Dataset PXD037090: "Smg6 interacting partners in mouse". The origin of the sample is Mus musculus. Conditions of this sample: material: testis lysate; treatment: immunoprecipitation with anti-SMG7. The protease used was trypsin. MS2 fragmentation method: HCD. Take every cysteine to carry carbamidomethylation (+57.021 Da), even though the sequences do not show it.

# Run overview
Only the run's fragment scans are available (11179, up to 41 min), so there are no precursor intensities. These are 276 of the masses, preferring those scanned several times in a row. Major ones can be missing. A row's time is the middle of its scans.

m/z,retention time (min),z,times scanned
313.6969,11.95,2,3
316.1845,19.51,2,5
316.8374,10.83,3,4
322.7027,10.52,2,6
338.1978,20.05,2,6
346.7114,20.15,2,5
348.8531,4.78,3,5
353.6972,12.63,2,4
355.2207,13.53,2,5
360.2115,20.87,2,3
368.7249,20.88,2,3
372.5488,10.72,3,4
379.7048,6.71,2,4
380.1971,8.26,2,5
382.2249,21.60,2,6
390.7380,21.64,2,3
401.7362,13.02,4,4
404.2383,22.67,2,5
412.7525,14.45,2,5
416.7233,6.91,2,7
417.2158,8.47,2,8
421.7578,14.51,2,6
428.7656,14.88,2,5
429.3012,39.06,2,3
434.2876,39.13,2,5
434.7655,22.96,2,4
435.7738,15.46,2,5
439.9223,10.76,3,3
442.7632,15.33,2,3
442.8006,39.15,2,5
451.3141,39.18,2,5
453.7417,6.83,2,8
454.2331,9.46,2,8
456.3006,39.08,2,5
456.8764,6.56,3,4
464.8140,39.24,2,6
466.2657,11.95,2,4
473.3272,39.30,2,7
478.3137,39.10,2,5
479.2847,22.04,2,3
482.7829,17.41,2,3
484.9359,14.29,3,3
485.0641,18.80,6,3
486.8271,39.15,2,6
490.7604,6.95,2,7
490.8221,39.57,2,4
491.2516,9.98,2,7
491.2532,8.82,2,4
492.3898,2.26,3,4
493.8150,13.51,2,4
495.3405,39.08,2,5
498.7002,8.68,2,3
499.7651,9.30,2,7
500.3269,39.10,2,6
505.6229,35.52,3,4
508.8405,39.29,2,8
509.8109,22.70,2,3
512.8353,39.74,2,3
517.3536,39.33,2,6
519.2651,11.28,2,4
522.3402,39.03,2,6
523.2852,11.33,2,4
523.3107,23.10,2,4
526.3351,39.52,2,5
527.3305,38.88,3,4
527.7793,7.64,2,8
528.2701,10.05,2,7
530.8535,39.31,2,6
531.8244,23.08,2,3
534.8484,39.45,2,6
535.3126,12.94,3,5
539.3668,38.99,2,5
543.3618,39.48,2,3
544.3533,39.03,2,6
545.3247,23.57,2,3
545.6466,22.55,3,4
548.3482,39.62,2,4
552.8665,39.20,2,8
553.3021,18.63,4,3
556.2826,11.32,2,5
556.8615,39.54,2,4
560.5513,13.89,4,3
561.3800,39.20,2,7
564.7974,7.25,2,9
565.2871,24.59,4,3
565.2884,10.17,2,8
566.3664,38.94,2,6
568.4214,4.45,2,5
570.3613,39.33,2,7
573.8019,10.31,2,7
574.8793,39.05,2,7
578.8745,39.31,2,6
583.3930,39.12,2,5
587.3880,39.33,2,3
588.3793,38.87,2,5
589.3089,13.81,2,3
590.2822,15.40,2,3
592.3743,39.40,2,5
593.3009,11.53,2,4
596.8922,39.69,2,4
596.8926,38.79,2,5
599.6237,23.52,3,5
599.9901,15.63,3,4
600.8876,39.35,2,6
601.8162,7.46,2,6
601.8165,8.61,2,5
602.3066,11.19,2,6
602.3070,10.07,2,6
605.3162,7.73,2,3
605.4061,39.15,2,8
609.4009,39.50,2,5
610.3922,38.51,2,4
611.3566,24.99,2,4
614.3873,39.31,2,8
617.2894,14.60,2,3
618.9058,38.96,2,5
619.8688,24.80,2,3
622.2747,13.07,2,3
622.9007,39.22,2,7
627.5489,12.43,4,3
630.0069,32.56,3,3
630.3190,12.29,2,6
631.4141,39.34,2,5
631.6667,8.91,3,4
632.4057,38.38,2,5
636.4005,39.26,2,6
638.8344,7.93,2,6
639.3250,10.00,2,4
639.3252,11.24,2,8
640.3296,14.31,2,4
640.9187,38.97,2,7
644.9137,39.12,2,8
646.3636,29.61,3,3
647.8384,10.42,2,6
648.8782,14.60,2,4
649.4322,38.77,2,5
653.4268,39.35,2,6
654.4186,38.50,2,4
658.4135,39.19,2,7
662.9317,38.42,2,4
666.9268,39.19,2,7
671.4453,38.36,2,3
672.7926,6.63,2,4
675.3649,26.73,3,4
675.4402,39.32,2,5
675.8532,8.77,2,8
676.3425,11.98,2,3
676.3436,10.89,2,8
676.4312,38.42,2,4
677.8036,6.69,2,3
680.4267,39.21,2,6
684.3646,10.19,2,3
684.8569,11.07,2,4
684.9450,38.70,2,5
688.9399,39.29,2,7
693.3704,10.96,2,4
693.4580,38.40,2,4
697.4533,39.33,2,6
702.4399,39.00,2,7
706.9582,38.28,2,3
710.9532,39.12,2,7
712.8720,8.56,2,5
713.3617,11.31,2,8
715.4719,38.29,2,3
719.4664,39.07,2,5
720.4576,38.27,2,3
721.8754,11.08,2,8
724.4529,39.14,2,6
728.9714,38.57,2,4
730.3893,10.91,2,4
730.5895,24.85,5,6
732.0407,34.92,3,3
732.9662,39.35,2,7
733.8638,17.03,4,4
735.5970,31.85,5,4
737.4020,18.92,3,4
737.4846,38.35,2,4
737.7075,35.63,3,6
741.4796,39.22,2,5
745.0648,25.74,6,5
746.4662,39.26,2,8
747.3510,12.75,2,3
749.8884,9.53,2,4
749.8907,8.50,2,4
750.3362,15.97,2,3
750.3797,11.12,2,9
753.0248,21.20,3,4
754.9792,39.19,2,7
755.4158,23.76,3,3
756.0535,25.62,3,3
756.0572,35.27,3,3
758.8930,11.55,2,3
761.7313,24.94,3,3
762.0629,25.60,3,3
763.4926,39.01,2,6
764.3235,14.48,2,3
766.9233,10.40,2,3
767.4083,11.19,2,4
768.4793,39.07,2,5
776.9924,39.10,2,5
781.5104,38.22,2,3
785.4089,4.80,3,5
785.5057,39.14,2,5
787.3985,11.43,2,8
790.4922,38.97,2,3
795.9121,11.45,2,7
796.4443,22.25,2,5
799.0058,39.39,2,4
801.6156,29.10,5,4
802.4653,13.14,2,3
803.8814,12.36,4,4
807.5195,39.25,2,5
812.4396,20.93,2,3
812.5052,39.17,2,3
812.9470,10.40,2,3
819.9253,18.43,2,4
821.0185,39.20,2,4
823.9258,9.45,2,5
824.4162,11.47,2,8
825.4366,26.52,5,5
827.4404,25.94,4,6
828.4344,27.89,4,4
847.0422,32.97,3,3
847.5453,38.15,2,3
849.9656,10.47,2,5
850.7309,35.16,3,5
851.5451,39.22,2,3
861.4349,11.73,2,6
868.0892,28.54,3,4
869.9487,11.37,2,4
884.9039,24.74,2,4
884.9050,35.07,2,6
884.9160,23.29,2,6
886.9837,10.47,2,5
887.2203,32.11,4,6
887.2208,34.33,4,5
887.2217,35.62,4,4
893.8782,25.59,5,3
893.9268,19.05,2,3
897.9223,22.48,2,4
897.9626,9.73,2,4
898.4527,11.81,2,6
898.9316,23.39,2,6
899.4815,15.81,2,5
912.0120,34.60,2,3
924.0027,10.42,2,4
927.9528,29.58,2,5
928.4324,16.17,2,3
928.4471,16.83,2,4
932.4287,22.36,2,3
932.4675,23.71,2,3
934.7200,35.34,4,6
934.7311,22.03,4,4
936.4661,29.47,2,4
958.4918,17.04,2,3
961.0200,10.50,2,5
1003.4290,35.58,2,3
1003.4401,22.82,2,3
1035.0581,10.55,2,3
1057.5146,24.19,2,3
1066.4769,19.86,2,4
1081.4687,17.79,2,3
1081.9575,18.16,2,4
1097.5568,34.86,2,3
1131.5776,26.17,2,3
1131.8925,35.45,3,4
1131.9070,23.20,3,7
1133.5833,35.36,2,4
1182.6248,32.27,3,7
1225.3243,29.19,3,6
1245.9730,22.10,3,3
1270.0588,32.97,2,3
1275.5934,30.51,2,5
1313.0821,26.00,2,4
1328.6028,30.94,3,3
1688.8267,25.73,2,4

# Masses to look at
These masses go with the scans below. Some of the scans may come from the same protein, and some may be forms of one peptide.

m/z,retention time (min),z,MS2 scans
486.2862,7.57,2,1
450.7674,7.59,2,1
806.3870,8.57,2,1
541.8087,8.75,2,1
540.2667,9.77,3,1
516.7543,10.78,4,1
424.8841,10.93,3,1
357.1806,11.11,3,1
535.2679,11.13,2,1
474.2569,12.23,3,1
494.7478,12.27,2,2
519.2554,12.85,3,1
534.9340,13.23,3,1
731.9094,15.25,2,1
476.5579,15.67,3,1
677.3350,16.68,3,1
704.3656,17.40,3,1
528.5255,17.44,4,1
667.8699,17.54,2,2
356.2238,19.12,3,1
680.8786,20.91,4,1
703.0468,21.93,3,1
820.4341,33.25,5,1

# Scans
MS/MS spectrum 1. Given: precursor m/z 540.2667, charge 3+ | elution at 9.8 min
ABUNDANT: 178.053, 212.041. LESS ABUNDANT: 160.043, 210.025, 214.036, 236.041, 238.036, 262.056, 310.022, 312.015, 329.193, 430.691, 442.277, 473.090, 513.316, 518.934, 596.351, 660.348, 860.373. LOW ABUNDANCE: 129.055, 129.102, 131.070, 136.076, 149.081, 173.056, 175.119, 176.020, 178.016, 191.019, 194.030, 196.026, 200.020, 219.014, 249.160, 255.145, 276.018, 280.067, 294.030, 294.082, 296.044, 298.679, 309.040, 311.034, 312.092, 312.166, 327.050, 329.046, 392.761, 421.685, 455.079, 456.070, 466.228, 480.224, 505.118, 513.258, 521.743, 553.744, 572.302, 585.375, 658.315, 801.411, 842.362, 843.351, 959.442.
First choice: KREEDSDVM(ox)ALGPR
How sure: 99%
Lower-ranked matches: none
Source protein: Inositol 1,4,5-trisphosphate-gated calcium channel ITPR2 (Itpr2, Q9Z329)
Annotation:
mz,ion
175.119,y(1)
255.145,y(2)-NH3
312.166,y(3)-NH3
329.193,y(3)
421.685,b(7)-H2O^2
430.691,b(7)^2
442.277,y(4)
480.224,b(8)^2
513.316,y(5)
518.934,prec-CH4SO^3
553.744,b(9)^2
596.351,y(6)-CH4SO
658.315,b(5)
660.348,y(6)
842.362,b(7)-H2O
843.351,b(7)-NH3
860.373,b(7)
959.442,b(8)

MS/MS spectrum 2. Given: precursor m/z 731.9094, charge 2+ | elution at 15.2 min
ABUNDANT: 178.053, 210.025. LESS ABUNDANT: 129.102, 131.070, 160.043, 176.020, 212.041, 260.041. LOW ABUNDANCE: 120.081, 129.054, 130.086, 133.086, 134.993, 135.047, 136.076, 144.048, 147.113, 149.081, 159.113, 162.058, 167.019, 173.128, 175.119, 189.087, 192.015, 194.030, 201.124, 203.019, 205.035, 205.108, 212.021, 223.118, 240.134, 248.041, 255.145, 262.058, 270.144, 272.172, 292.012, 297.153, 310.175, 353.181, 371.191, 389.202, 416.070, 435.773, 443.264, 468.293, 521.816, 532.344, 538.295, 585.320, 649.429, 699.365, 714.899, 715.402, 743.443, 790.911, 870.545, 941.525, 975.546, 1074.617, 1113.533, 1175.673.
First choice: STVTVNTIDLGSKK
How sure: 90%
Lower-ranked matches: none
Source protein: Inositol 1,4,5-trisphosphate-gated calcium channel ITPR2 (Itpr2, Q9Z329)
Annotation:
mz,ion
129.102,y(1)-H2O
130.086,y(1)-NH3
147.113,y(1)
189.087,b(2)
270.144,b(3)-H2O
371.191,b(4)-H2O
389.202,b(4)
532.344,y(5)
975.546,y(9)
1074.617,y(10)

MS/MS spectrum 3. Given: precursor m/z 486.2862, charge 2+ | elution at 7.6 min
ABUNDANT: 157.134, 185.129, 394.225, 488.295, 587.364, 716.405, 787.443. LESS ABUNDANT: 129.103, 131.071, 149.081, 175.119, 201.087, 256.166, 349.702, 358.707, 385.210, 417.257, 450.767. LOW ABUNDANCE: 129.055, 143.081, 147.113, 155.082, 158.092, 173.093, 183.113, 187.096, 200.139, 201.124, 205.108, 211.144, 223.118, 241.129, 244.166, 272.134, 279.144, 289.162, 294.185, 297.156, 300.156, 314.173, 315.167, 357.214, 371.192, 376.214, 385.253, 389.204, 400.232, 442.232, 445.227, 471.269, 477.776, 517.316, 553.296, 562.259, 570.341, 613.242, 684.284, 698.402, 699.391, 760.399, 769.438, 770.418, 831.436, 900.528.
First choice: ALAEVAKNR
How sure: 99%
Lower-ranked matches: none
Source protein: Inositol 1,4,5-trisphosphate-gated calcium channel ITPR2 (Itpr2, Q9Z329)
Annotation:
mz,ion
157.134,a(2)
158.092,y(1)-NH3
173.093,int(AE-CO)
175.119,y(1)
185.129,b(2)
200.139,int(AK)
201.087,int(AE)
256.166,b(3)
272.134,y(2)-NH3
289.162,y(2)
294.185,y(5)^2
300.156,int(AEV)
314.173,int(LAE)
349.702,y(6)-H2O^2
357.214,a(4)
358.707,y(6)^2
371.192,int(AEVA)
385.210,b(4)
394.225,y(7)^2
400.232,y(3)-NH3
417.257,y(3)
450.767,y(8)^2
471.269,y(4)-NH3
477.776,prec-NH3^2
488.295,y(4)
570.341,y(5)-NH3
587.364,y(5)
698.402,y(6)-H2O
716.405,y(6)
769.438,y(7)-H2O
770.418,y(7)-NH3
787.443,y(7)
900.528,y(8)

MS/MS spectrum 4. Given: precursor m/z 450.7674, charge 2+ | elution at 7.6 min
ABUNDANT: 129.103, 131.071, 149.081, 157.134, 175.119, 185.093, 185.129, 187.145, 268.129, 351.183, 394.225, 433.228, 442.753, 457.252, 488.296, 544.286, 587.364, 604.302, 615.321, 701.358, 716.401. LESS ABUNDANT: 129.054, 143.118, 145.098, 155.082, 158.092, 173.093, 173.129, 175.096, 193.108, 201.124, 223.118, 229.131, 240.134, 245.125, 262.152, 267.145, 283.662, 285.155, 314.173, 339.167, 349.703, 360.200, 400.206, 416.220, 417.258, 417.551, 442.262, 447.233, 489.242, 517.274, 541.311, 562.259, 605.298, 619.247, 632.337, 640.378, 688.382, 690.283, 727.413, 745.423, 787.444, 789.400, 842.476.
Against scan 3, this peptide measures about 71.04 Da lighter. Recurring here: that scan's y(1), y(3), y(4), y(5), y(6), y(7) and y(7)^2. Shifted by that mass: scan 3's b(3) to 185.129 (b(2) here), b(4) to 314.173 (b(3) here).
First choice: LAEVAKNR
How sure: 99%
Lower-ranked matches: none
Source protein: Inositol 1,4,5-trisphosphate-gated calcium channel ITPR2 (Itpr2, Q9Z329)
Annotation:
mz,ion
157.134,a(2)
158.092,y(1)-NH3
175.119,y(1)
185.129,b(2)
314.173,b(3)
349.703,y(6)-H2O^2
394.225,y(7)^2
417.258,y(3)
488.296,y(4)
587.364,y(5)
716.401,y(6)
787.444,y(7)

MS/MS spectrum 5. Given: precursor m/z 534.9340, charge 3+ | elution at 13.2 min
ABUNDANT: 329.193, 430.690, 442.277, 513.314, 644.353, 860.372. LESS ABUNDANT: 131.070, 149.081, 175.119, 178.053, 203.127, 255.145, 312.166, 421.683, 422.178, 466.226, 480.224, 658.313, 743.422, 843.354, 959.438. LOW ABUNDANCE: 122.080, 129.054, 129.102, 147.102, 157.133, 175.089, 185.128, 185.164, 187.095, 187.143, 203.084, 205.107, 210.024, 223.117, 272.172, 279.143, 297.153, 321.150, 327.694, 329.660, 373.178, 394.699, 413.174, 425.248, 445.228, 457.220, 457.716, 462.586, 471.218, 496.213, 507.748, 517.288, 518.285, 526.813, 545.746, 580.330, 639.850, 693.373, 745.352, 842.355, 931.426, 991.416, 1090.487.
Relative to scan 1, this peptide measures about 16.00 Da lighter. Shared peaks include that scan's b(7), b(7)^2, b(8), b(8)^2, y(1), y(3), y(4) and y(5). Moved by the same mass, divided by the ion's charge: scan 1's b(9)^2 to 545.746, y(6) to 644.353.
First choice: KREEDSDVMALGPR
How sure: 99%
Lower-ranked matches: none
Source protein: Inositol 1,4,5-trisphosphate-gated calcium channel ITPR2 (Itpr2, Q9Z329)
Annotation:
mz,ion
157.133,int(AL-CO)
175.089,int(MA-CO)
175.119,y(1)
185.128,int(AL)
203.084,int(MA)
255.145,y(2)-NH3
272.172,y(2)
312.166,y(3)-NH3
321.150,b(5)-NH3^2
329.193,y(3)
329.660,b(5)^2
373.178,b(6)^2
421.683,b(7)-H2O^2
422.178,b(7)-NH3^2
425.248,y(4)-NH3
430.690,b(7)^2
442.277,y(4)
471.218,b(8)-H2O^2
480.224,b(8)^2
513.314,y(5)
545.746,b(9)^2
644.353,y(6)
658.313,b(5)
743.422,y(7)
745.352,b(6)
842.355,b(7)-H2O
843.354,b(7)-NH3
860.372,b(7)
959.438,b(8)
1090.487,b(9)

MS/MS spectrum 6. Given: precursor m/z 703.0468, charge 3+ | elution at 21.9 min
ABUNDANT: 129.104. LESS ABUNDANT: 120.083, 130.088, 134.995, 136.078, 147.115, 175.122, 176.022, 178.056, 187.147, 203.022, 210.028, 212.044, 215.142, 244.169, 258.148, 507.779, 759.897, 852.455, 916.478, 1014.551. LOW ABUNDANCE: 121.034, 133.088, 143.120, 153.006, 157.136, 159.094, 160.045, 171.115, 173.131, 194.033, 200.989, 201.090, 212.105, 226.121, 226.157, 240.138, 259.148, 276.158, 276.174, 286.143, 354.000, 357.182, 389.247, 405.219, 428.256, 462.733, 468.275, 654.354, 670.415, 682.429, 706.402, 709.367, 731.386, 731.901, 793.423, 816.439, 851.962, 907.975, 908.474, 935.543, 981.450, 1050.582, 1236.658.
First choice: FKEALGGPAWDYRNIIEK
How sure: 90%
Lower-ranked matches: none
Source protein: Inositol 1,4,5-trisphosphate-gated calcium channel ITPR2 (Itpr2, Q9Z329)
Annotation:
mz,ion
120.083,imm. F
129.104,y(1)-H2O
130.088,y(1)-NH3
136.078,imm. Y
147.115,y(1)
159.094,imm. W
212.105,int(GGP)
226.121,int(GPA)
258.148,y(2)-H2O
259.148,b(2)-NH3
276.158,y(2)
276.174,b(2)
389.247,y(3)
405.219,b(3)
468.275,y(7)^2
654.354,y(10)^2
731.386,y(12)^2
759.897,y(13)^2
816.439,y(14)^2
851.962,y(15)^2
907.975,b(16)-NH3^2
908.474,b(16)-NH3^2 M+1
916.478,b(16)^2
935.543,y(7)
1050.582,y(8)
1236.658,y(9)

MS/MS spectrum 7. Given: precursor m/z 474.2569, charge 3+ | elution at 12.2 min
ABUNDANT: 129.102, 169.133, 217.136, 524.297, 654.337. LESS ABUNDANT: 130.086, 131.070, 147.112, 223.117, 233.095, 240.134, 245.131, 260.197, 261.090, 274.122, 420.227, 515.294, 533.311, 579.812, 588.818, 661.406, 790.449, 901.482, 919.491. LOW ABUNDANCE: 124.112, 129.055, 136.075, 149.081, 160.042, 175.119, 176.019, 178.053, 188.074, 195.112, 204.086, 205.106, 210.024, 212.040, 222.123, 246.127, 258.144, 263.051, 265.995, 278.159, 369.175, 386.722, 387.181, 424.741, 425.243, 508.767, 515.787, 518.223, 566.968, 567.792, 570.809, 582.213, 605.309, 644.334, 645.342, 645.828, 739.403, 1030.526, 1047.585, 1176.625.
First choice: LMEKEEKLCIK
How sure: 99%
Lower-ranked matches: none
Source protein: Inositol 1,4,5-trisphosphate-gated calcium channel ITPR2 (Itpr2, Q9Z329)
Annotation:
mz,ion
129.102,y(1)-H2O
130.086,y(1)-NH3
147.112,y(1)
217.136,a(2)
233.095,int(ME-CO)
240.134,int(EK-H2O)
245.131,b(2)
246.127,int(LC-CO)
258.144,int(EK)
260.197,y(2)
261.090,int(ME)
274.122,int(LC)
386.722,y(6)-H2O^2
420.227,y(3)
515.294,y(8)-H2O^2
515.787,y(8)-NH3^2
524.297,y(8)^2
533.311,y(4)
579.812,y(9)-H2O^2
588.818,y(9)^2
645.828,y(10)-NH3^2
654.337,y(10)^2
661.406,y(5)
790.449,y(6)
901.482,y(7)-H2O
919.491,y(7)
1047.585,y(8)
1176.625,y(9)

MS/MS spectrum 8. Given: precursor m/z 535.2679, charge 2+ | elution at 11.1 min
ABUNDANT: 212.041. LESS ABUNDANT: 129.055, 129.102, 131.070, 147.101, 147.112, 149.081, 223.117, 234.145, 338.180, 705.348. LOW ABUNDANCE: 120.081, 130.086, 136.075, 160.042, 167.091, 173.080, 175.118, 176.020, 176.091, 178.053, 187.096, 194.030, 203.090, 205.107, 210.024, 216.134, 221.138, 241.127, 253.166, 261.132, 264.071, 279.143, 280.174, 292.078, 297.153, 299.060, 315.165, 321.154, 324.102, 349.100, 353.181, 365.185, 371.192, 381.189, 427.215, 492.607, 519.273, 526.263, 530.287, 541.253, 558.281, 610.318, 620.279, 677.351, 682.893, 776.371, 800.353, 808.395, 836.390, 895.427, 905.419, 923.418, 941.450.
First choice: IRCGAFMSK
How sure: 99%
Lower-ranked matches: none
Source protein: Inositol 1,4,5-trisphosphate-gated calcium channel ITPR2 (Itpr2, Q9Z329)
Annotation:
mz,ion
120.081,imm. F
129.102,y(1)-H2O
130.086,y(1)-NH3
147.112,y(1)
216.134,y(2)-H2O
234.145,y(2)
253.166,b(2)-NH3
353.181,b(6)^2
365.185,y(3)
526.263,prec-H2O^2
530.287,a(5)
541.253,b(5)-NH3
558.281,b(5)
677.351,a(6)
705.348,b(6)
808.395,a(7)
836.390,b(7)
895.427,a(8)
905.419,b(8)-H2O
923.418,b(8)

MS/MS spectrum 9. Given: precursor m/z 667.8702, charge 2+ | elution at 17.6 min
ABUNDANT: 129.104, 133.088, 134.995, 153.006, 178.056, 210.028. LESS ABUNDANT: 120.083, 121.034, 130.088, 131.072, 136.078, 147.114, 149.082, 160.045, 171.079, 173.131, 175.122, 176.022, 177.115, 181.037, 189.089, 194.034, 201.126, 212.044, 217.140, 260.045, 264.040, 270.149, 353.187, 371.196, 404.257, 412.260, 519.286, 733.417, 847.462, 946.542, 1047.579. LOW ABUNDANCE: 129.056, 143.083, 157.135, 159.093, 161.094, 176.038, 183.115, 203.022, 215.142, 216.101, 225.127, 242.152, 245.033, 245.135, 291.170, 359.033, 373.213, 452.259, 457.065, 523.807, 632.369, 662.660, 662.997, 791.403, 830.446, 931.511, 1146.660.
Compared with scan 2, this peptide measures about 128.08 Da lighter. Shared peaks include that scan's b(2) and y(1). Moved by the same mass: scan 2's y(5) to 404.257 (y(4) here), y(9) to 847.462 (y(8) here).
First choice: STVTVNTIDLGSK
How sure: 90%
Lower-ranked matches: none
Source protein: Inositol 1,4,5-trisphosphate-gated calcium channel ITPR2 (Itpr2, Q9Z329)
Annotation:
mz,ion
129.104,y(1)-H2O
130.088,y(1)-NH3
147.114,y(1)
161.094,a(2)
171.079,b(2)-H2O
189.089,b(2)
270.149,b(3)-H2O
291.170,y(3)
371.196,b(4)-H2O
404.257,y(4)
519.286,y(5)
632.369,y(6)
733.417,y(7)
847.462,y(8)
1047.579,y(10)
1146.660,y(11)

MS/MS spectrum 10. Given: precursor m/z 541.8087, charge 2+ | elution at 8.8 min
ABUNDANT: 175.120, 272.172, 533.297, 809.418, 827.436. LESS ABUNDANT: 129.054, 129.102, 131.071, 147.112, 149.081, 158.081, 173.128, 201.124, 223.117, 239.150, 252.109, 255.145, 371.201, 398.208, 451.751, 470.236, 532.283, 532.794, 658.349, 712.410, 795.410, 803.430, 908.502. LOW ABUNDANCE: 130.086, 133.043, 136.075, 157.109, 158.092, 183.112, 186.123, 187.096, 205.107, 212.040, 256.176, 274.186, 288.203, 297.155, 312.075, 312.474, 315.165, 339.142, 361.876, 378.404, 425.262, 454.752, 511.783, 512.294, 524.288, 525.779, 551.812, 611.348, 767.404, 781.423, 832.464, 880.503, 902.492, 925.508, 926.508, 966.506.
First choice: VRDSSLHLR
How sure: 98%
Lower-ranked matches: none
Source protein: Inositol 1,4,5-trisphosphate-gated calcium channel ITPR2 (Itpr2, Q9Z329)
Annotation:
mz,ion
157.109,y(1)-H2O
158.092,y(1)-NH3
173.128,int(SL-CO)
175.120,y(1)
183.112,int(SL-H2O)
201.124,int(SL)
239.150,b(2)-NH3
256.176,b(2)
288.203,y(2)
371.201,b(3)
398.208,b(7)^2
425.262,y(3)
454.752,b(8)^2
533.297,prec-NH3^2
658.349,b(6)
712.410,y(6)
795.410,b(7)
809.418,y(7)-H2O
827.436,y(7)
880.503,a(8)
908.502,b(8)
966.506,y(8)-NH3

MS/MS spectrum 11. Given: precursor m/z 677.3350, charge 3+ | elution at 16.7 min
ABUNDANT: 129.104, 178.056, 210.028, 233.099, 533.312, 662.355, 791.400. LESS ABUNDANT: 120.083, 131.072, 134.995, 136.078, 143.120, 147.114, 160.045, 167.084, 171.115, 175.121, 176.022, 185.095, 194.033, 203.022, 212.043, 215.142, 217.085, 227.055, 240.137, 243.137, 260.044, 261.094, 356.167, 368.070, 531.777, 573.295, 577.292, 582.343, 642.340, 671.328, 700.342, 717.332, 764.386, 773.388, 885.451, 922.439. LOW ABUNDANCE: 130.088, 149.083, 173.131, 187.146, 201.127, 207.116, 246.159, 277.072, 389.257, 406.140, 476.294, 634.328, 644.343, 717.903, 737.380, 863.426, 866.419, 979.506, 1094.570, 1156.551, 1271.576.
First choice: EMLEKKDSFMEEGSTLR
How sure: 90%
Lower-ranked matches: none
Source protein: Inositol 1,4,5-trisphosphate-gated calcium channel ITPR2 (Itpr2, Q9Z329)
Annotation:
mz,ion
120.083,imm. F
175.121,y(1)
233.099,a(2)
261.094,b(2)
356.167,b(3)-H2O
389.257,y(3)
476.294,y(4)
533.312,y(5)
644.343,y(6)-H2O
662.355,y(6)
671.328,prec-H2O^3
700.342,y(12)^2
764.386,y(13)^2
773.388,y(7)-H2O
791.400,y(7)
885.451,y(15)^2
922.439,y(8)
1156.551,y(10)
1271.576,y(11)

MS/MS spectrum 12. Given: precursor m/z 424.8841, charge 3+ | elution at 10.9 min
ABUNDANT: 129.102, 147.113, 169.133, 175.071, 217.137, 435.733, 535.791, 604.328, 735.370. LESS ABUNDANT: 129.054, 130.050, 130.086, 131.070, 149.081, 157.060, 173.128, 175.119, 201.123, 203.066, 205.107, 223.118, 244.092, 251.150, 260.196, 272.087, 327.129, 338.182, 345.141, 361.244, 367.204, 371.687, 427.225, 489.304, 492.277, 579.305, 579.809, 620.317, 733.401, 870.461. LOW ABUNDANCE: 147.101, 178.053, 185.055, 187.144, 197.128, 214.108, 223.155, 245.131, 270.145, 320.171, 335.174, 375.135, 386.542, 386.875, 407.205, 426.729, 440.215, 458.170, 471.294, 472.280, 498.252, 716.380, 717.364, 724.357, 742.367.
First choice: DSSLHLREGMK
How sure: 99%
Lower-ranked matches: none
Source protein: Inositol 1,4,5-trisphosphate-gated calcium channel ITPR2 (Itpr2, Q9Z329)
Annotation:
mz,ion
129.102,y(1)-H2O
130.086,y(1)-NH3
147.113,y(1)
175.071,a(2)
185.055,b(2)-H2O
203.066,b(2)
272.087,b(3)-H2O
320.171,int(SLH-H2O)
335.174,y(3)
338.182,int(SLH)
367.204,y(6)^2
386.542,y(10)^3
386.875,y(10)^3 M+1
426.729,y(7)-H2O^2
427.225,y(7)-NH3^2
435.733,y(7)^2
492.277,y(8)^2
498.252,b(9)^2
535.791,y(9)^2
579.305,y(10)^2
579.809,y(10)^2 M+1
620.317,y(5)
716.380,y(6)-NH3
733.401,y(6)
870.461,y(7)

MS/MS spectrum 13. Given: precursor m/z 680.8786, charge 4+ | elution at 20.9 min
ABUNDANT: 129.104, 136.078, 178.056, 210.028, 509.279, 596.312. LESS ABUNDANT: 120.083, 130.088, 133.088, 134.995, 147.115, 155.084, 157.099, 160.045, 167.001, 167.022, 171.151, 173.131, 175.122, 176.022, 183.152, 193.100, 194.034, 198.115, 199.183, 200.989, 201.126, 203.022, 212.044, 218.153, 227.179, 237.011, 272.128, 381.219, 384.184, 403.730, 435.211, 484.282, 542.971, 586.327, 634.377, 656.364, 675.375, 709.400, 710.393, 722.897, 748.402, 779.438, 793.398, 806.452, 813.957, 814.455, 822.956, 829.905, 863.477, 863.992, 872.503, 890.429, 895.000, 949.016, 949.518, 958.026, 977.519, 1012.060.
First choice: ILLNRYFKGDHSISVNGPLSGAYAK
How sure: 90%
Lower-ranked matches: none
Source protein: Inositol 1,4,5-trisphosphate-gated calcium channel ITPR2 (Itpr2, Q9Z329)
Annotation:
mz,ion
120.083,imm. F
129.104,y(1)-H2O
130.088,y(1)-NH3
136.078,imm. Y
147.115,y(1)
155.084,int(GP)
199.183,a(2)
201.126,y(2)-NH3
218.153,y(2)
227.179,b(2)
381.219,y(3)
403.730,y(8)^2
509.279,y(5)
596.312,y(6)
709.400,y(7)
722.897,b(12)^2
779.438,b(13)^2
806.452,y(8)
813.957,b(14)-H2O^2
814.455,b(14)-H2O^2 M+1
822.956,b(14)^2
863.477,y(9)
949.016,b(17)-H2O^2
949.518,b(17)-NH3^2
958.026,b(17)^2
977.519,y(10)

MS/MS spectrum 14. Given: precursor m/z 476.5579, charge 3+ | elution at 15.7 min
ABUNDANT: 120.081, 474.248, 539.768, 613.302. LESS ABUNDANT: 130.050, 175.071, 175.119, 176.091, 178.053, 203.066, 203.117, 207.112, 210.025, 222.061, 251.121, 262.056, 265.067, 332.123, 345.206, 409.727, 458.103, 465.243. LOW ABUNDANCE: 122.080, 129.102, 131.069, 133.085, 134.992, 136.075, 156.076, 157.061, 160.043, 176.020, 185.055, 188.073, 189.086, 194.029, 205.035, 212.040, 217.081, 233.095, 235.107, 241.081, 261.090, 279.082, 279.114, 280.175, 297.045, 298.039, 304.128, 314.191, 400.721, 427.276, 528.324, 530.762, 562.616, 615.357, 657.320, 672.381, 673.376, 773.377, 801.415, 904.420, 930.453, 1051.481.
First choice: DSFMEEGSTLRR
How sure: 99%
Lower-ranked matches: none
Source protein: Inositol 1,4,5-trisphosphate-gated calcium channel ITPR2 (Itpr2, Q9Z329)
Annotation:
mz,ion
120.081,imm. F
175.071,a(2)
175.119,y(1)
185.055,b(2)-H2O
189.086,int(ST)
203.066,b(2)
207.112,int(SF-CO)
233.095,int(ME-CO)
235.107,int(SF)
251.121,int(FM-CO)
261.090,int(ME)
279.114,int(FM)
314.191,y(2)-NH3
332.123,b(3)-H2O
345.206,y(6)^2
400.721,y(7)-H2O^2
409.727,y(7)^2
427.276,y(3)-NH3
465.243,y(8)-H2O^2
474.248,y(8)^2
528.324,y(4)-NH3
530.762,y(9)-H2O^2
539.768,y(9)^2
613.302,y(10)^2
615.357,y(5)-NH3
672.381,y(6)-NH3
801.415,y(7)-NH3

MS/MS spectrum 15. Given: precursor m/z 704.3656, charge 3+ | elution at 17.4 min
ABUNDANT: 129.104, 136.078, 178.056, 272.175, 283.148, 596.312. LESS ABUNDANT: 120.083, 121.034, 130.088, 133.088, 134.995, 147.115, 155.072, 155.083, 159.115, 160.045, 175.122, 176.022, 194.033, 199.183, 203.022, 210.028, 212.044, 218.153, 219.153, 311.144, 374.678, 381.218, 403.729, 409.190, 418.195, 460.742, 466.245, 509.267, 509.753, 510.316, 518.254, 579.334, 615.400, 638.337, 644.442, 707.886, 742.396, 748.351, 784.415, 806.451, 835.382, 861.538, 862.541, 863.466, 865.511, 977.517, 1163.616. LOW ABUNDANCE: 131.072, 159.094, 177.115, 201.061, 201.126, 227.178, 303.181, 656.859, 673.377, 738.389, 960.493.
Against scan 13, the neutral mass is about 609.41 Da lighter. Recurring here: that scan's y(1), y(2), y(3), y(6), y(8), y(8)^2, y(9) and y(10). Moved by the same mass, divided by the ion's charge: scan 13's b(12)^2 to 418.195 (b(7)^2 here), b(14)^2 to 518.254 (b(9)^2 here).
First choice: YFKGDHSISVNGPLSGAYAK
How sure: 90%
Lower-ranked matches: none
Source protein: Inositol 1,4,5-trisphosphate-gated calcium channel ITPR2 (Itpr2, Q9Z329)
Annotation:
mz,ion
120.083,imm. F
129.104,y(1)-H2O
130.088,y(1)-NH3
136.078,imm. Y
147.115,y(1)
155.083,int(GP)
201.126,y(2)-NH3
218.153,y(2)
283.148,a(2)
311.144,b(2)
374.678,b(6)^2
381.218,y(3)
403.729,y(8)^2
409.190,b(7)-H2O^2
418.195,b(7)^2
518.254,b(9)^2
596.312,y(6)
742.396,y(15)-NH3^2
748.351,b(6)
806.451,y(8)
835.382,b(7)
863.466,y(9)
960.493,y(10)-NH3
977.517,y(10)
1163.616,y(12)

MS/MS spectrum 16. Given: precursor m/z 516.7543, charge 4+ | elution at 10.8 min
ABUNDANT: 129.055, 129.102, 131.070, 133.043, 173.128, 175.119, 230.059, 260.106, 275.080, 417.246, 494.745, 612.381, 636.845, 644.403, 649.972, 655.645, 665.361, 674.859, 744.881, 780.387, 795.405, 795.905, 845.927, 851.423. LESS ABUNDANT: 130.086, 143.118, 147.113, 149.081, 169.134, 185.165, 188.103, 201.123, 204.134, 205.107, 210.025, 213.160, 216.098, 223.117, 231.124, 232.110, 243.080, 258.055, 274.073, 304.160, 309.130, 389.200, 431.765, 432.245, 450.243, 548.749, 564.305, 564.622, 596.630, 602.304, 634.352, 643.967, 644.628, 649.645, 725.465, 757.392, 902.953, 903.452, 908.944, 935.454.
First choice: VCNTTTDRKHADTFLER
How sure: 99%
Lower-ranked matches: none
Source protein: Inositol 1,4,5-trisphosphate-gated calcium channel ITPR2 (Itpr2, Q9Z329)
Annotation:
mz,ion
133.043,imm. C(cam)
175.119,y(1)
232.110,a(2)
260.106,b(2)
304.160,y(2)
417.246,y(3)
494.745,y(8)^2
602.304,y(15)^3
636.845,y(10)^2
655.645,y(16)^3
665.361,y(5)
744.881,y(12)^2
780.387,y(6)
795.405,y(13)^2
795.905,y(13)^2 M+1
845.927,y(14)^2
851.423,y(7)
902.953,y(15)^2
903.452,y(15)^2 M+1

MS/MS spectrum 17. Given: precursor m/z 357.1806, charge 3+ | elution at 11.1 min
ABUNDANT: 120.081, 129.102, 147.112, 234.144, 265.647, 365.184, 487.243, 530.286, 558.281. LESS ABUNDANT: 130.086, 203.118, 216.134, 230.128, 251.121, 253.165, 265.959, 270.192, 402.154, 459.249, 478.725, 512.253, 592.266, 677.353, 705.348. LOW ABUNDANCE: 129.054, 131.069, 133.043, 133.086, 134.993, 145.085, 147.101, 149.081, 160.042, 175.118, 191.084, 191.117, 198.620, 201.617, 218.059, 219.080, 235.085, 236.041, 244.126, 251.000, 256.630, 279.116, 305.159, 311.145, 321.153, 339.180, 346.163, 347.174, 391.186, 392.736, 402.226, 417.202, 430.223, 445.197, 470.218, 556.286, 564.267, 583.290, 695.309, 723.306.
Same neutral mass as scan 8, in a different charge state and at about the same time. Shared peaks include scan 8's b(5), b(6), y(1), y(2) and y(3).
First choice: IRCGAFMSK
How sure: 99%
Lower-ranked matches: none
Source protein: Inositol 1,4,5-trisphosphate-gated calcium channel ITPR2 (Itpr2, Q9Z329)
Annotation:
mz,ion
120.081,imm. F
129.102,y(1)-H2O
130.086,y(1)-NH3
133.043,imm. C(cam)
147.112,y(1)
191.084,int(MS-CO)
216.134,y(2)-H2O
218.059,int(CG)
219.080,int(MS)
234.144,y(2)
244.126,b(4)^2
251.121,int(FM-CO)
253.165,b(2)-NH3
256.630,y(4)^2
270.192,b(2)
279.116,int(FM)
347.174,y(3)-H2O
365.184,y(3)
402.226,a(3)
430.223,b(3)
445.197,int(RCGA)
459.249,a(4)
470.218,b(4)-NH3
478.725,y(8)^2
487.243,b(4)
512.253,y(4)
530.286,a(5)
558.281,b(5)
583.290,y(5)
677.353,a(6)
705.348,b(6)

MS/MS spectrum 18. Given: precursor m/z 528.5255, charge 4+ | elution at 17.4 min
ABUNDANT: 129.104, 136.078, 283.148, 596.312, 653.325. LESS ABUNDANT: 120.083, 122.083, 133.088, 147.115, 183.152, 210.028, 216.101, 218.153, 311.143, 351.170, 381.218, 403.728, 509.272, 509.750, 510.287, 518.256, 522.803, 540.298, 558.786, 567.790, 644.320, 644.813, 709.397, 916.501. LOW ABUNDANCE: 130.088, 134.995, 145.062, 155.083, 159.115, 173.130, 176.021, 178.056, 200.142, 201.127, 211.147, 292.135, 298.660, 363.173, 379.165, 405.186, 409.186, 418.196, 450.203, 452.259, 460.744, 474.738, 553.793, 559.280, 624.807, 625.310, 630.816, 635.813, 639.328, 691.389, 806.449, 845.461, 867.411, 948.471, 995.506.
The same neutral mass as scan 15, at another charge and at about the same time. Shared peaks include scan 15's b(7)^2, b(9)^2, y(1), y(2), y(3), y(6), y(8) and y(8)^2.
First choice: YFKGDHSISVNGPLSGAYAK
How sure: 90%
Lower-ranked matches: none
Source protein: Inositol 1,4,5-trisphosphate-gated calcium channel ITPR2 (Itpr2, Q9Z329)
Annotation:
mz,ion
120.083,imm. F
129.104,y(1)-H2O
130.088,y(1)-NH3
136.078,imm. Y
145.062,int(SG)
147.115,y(1)
155.083,int(GP)
183.152,int(PL-CO)
200.142,y(2)-H2O
201.127,y(2)-NH3
211.147,int(PL)
216.101,int(SGA)
218.153,y(2)
283.148,a(2)
292.135,int(GAY)
298.660,y(6)^2
311.143,b(2)
363.173,int(GAYA)
379.165,int(SGAY)
381.218,y(3)
403.728,y(8)^2
409.186,b(7)-H2O^2
418.196,b(7)^2
452.259,y(4)
474.738,b(8)^2
518.256,b(9)^2
558.786,b(10)-H2O^2
559.280,b(10)-NH3^2
567.790,b(10)^2
596.312,y(6)
624.807,b(11)^2
625.310,b(11)^2 M+1
644.320,b(12)-H2O^2
644.813,b(12)-NH3^2
653.325,b(12)^2
691.389,y(7)-H2O
709.397,y(7)
806.449,y(8)
845.461,y(9)-H2O
948.471,b(8)

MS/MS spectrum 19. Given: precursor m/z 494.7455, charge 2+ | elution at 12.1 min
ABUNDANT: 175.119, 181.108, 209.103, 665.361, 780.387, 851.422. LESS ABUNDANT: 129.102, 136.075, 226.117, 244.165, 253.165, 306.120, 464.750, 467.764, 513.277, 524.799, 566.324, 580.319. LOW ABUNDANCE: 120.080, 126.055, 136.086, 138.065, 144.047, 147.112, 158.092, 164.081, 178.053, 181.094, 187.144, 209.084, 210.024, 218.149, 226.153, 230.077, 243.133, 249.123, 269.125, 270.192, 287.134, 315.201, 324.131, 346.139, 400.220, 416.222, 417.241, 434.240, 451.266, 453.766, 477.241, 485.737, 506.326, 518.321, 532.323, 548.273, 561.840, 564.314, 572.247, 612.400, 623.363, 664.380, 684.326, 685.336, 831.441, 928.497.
Against scan 16, this peptide measures about 1075.51 Da lighter. Recurring here: that scan's y(1), y(3), y(5), y(6) and y(7).
First choice: HADTFLER
How sure: 99%
Lower-ranked matches: none
Source protein: Inositol 1,4,5-trisphosphate-gated calcium channel ITPR2 (Itpr2, Q9Z329)
Annotation:
mz,ion
120.080,imm. F
158.092,y(1)-NH3
175.119,y(1)
181.108,a(2)
209.103,b(2)
243.133,int(LE)
249.123,int(TF)
287.134,y(2)-NH3
306.120,b(3)-H2O
324.131,b(3)
400.220,y(3)-NH3
417.241,y(3)
485.737,prec-H2O^2
564.314,y(4)
572.247,b(5)
665.361,y(5)
685.336,b(6)
780.387,y(6)
851.422,y(7)

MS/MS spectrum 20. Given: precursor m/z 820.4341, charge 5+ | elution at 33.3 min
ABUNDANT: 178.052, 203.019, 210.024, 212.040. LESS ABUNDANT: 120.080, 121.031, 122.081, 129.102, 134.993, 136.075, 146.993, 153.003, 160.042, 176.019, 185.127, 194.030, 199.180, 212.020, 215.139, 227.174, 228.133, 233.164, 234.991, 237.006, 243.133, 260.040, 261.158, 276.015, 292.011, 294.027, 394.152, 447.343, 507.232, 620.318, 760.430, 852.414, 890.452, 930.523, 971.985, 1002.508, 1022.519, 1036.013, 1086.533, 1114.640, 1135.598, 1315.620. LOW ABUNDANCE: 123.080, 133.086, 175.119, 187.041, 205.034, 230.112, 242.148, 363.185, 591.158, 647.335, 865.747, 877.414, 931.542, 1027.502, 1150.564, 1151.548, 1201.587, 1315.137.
First choice: IFSEGILLGIALLEGGNTQTQYSFYQQLHEQKKSEK
How sure: 90%
Lower-ranked matches: none
Source protein: Inositol 1,4,5-trisphosphate-gated calcium channel ITPR2 (Itpr2, Q9Z329)
Annotation:
mz,ion
120.080,imm. F
129.102,y(1)-H2O
136.075,imm. Y
233.164,a(2)
242.148,int(GIA)
261.158,b(2)
363.185,y(3)
647.335,b(6)
760.430,b(7)
890.452,y(14)^2
930.523,b(9)
971.985,y(15)^2
1027.502,y(16)-NH3^2
1036.013,y(16)^2
1086.533,y(17)^2
1114.640,b(11)
1150.564,y(18)^2
1315.137,y(22)^2

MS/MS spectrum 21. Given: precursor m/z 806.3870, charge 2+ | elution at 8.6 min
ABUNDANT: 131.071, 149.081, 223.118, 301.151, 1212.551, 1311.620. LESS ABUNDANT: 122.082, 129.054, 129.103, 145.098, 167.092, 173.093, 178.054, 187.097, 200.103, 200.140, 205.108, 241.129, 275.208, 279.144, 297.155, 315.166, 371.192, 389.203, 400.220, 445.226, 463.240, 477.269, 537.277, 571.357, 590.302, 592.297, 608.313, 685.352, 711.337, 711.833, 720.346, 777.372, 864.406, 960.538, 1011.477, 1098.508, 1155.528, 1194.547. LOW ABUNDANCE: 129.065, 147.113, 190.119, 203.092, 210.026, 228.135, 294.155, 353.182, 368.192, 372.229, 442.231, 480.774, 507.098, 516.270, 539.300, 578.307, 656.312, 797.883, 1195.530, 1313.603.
First choice: TAQVGGSFSGQDSDKK
How sure: 99%
Lower-ranked matches: none
Source protein: Inositol 1,4,5-trisphosphate-gated calcium channel ITPR2 (Itpr2, Q9Z329)
Annotation:
mz,ion
129.103,y(1)-H2O
145.098,a(2)
147.113,y(1)
173.093,b(2)
200.103,int(AQ)
200.140,int(QV-CO)
228.135,int(QV)
275.208,y(2)
301.151,b(3)
372.229,y(3)-H2O
400.220,b(4)
477.269,y(4)
592.297,y(5)
656.312,y(13)^2
711.337,y(14)-H2O^2
711.833,y(14)-NH3^2
777.372,y(7)
864.406,y(8)
1011.477,y(9)
1098.508,y(10)
1155.528,y(11)
1194.547,y(12)-H2O
1195.530,y(12)-NH3
1212.551,y(12)
1311.620,y(13)

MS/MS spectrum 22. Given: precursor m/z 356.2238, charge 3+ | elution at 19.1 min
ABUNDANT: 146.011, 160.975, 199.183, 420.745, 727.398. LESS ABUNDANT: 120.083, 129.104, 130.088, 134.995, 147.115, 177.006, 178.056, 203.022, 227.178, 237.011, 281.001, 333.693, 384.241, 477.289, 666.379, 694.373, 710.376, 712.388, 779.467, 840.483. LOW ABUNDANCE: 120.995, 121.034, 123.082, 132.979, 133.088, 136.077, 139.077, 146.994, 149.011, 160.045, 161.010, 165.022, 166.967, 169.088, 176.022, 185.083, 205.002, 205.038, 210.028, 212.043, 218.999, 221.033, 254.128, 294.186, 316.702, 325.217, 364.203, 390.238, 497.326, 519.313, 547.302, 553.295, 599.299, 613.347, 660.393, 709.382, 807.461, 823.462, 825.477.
First choice: ILLNRYFK
How sure: 90%
Lower-ranked matches: none
Source protein: Inositol 1,4,5-trisphosphate-gated calcium channel ITPR2 (Itpr2, Q9Z329)
Annotation:
mz,ion
120.083,imm. F
129.104,y(1)-H2O
130.088,y(1)-NH3
136.077,imm. Y
147.115,y(1)
199.183,a(2)
227.178,b(2)
294.186,y(2)
364.203,y(5)^2
384.241,int(LNR)
420.745,y(6)^2
477.289,y(7)^2
497.326,int(LLNR)
547.302,int(LNRY)
613.347,y(4)
710.376,y(5)-NH3
727.398,y(5)
823.462,y(6)-NH3
840.483,y(6)

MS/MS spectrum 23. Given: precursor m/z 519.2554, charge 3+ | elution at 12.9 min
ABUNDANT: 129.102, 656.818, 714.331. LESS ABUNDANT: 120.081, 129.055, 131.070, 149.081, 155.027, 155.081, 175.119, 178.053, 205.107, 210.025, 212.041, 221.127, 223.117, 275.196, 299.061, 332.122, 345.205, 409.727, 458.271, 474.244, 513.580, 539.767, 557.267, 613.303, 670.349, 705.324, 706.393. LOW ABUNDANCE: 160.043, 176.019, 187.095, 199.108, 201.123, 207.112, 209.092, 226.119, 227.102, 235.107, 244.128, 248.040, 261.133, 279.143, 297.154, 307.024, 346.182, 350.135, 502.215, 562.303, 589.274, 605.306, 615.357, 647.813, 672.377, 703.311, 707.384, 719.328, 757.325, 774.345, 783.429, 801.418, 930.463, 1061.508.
Relative to scan 14, the neutral mass is about 128.09 Da heavier. Shared peaks include scan 14's y(1), y(6)^2, y(7)^2, y(8)^2, y(9)^2 and y(10)^2.
First choice: KDSFMEEGSTLRR
How sure: 99%
Lower-ranked matches: none
Source protein: Inositol 1,4,5-trisphosphate-gated calcium channel ITPR2 (Itpr2, Q9Z329)
Annotation:
mz,ion
120.081,imm. F
175.119,y(1)
207.112,int(SF-CO)
226.119,b(2)-H2O
227.102,b(2)-NH3
235.107,int(SF)
244.128,b(2)
332.122,int(DSF-H2O)
345.205,y(6)^2
350.135,int(DSF)
409.727,y(7)^2
458.271,int(STLR)
474.244,y(8)^2
513.580,prec-NH3^3
539.767,y(9)^2
613.303,y(10)^2
615.357,y(5)-NH3
647.813,y(11)-H2O^2
656.818,y(11)^2
672.377,y(6)-NH3
705.324,y(12)-H2O^2
714.331,y(12)^2
801.418,y(7)-NH3
930.463,y(8)-NH3
1061.508,y(9)-NH3

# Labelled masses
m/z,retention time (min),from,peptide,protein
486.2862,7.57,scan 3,ALAEVAKNR,Itpr2
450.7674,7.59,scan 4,LAEVAKNR,Itpr2
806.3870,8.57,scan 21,TAQVGGSFSGQDSDKK,Itpr2
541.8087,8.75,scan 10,VRDSSLHLR,Itpr2
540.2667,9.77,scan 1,KREEDSDVM(ox)ALGPR,Itpr2
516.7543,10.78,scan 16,VCNTTTDRKHADTFLER,Itpr2
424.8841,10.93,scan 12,DSSLHLREGMK,Itpr2
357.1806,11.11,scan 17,IRCGAFMSK,Itpr2
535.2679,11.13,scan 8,IRCGAFMSK,Itpr2
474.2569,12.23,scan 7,LMEKEEKLCIK,Itpr2
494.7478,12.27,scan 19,HADTFLER,Itpr2
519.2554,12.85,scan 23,KDSFMEEGSTLRR,Itpr2
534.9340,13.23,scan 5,KREEDSDVMALGPR,Itpr2
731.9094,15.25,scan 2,STVTVNTIDLGSKK,Itpr2
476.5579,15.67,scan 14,DSFMEEGSTLRR,Itpr2
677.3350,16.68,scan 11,EMLEKKDSFMEEGSTLR,Itpr2
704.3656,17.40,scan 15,YFKGDHSISVNGPLSGAYAK,Itpr2
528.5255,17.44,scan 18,YFKGDHSISVNGPLSGAYAK,Itpr2
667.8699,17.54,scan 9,STVTVNTIDLGSK,Itpr2
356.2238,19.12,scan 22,ILLNRYFK,Itpr2
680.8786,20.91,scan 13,ILLNRYFKGDHSISVNGPLSGAYAK,Itpr2
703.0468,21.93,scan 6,FKEALGGPAWDYRNIIEK,Itpr2
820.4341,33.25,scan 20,IFSEGILLGIALLEGGNTQTQYSFYQQLHEQKKSEK,Itpr2

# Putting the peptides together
- Scans 1, 2, 3, 4, 5, 6, 7, 8, 9, 10, 11, 12, 13, 14, 15, 16, 17, 18, 19, 20, 21, 22 and 23: 20 peptides of Inositol 1,4,5-trisphosphate-gated calcium channel ITPR2 (Itpr2, Q9Z329). These scans cover residues 1461-1477, 1539-1547, 1588-1605, 1647-1655, 1663-1673, 1680-1738, 1770-1805, 1823-1849 and 1852-1864 of its 2701 residues.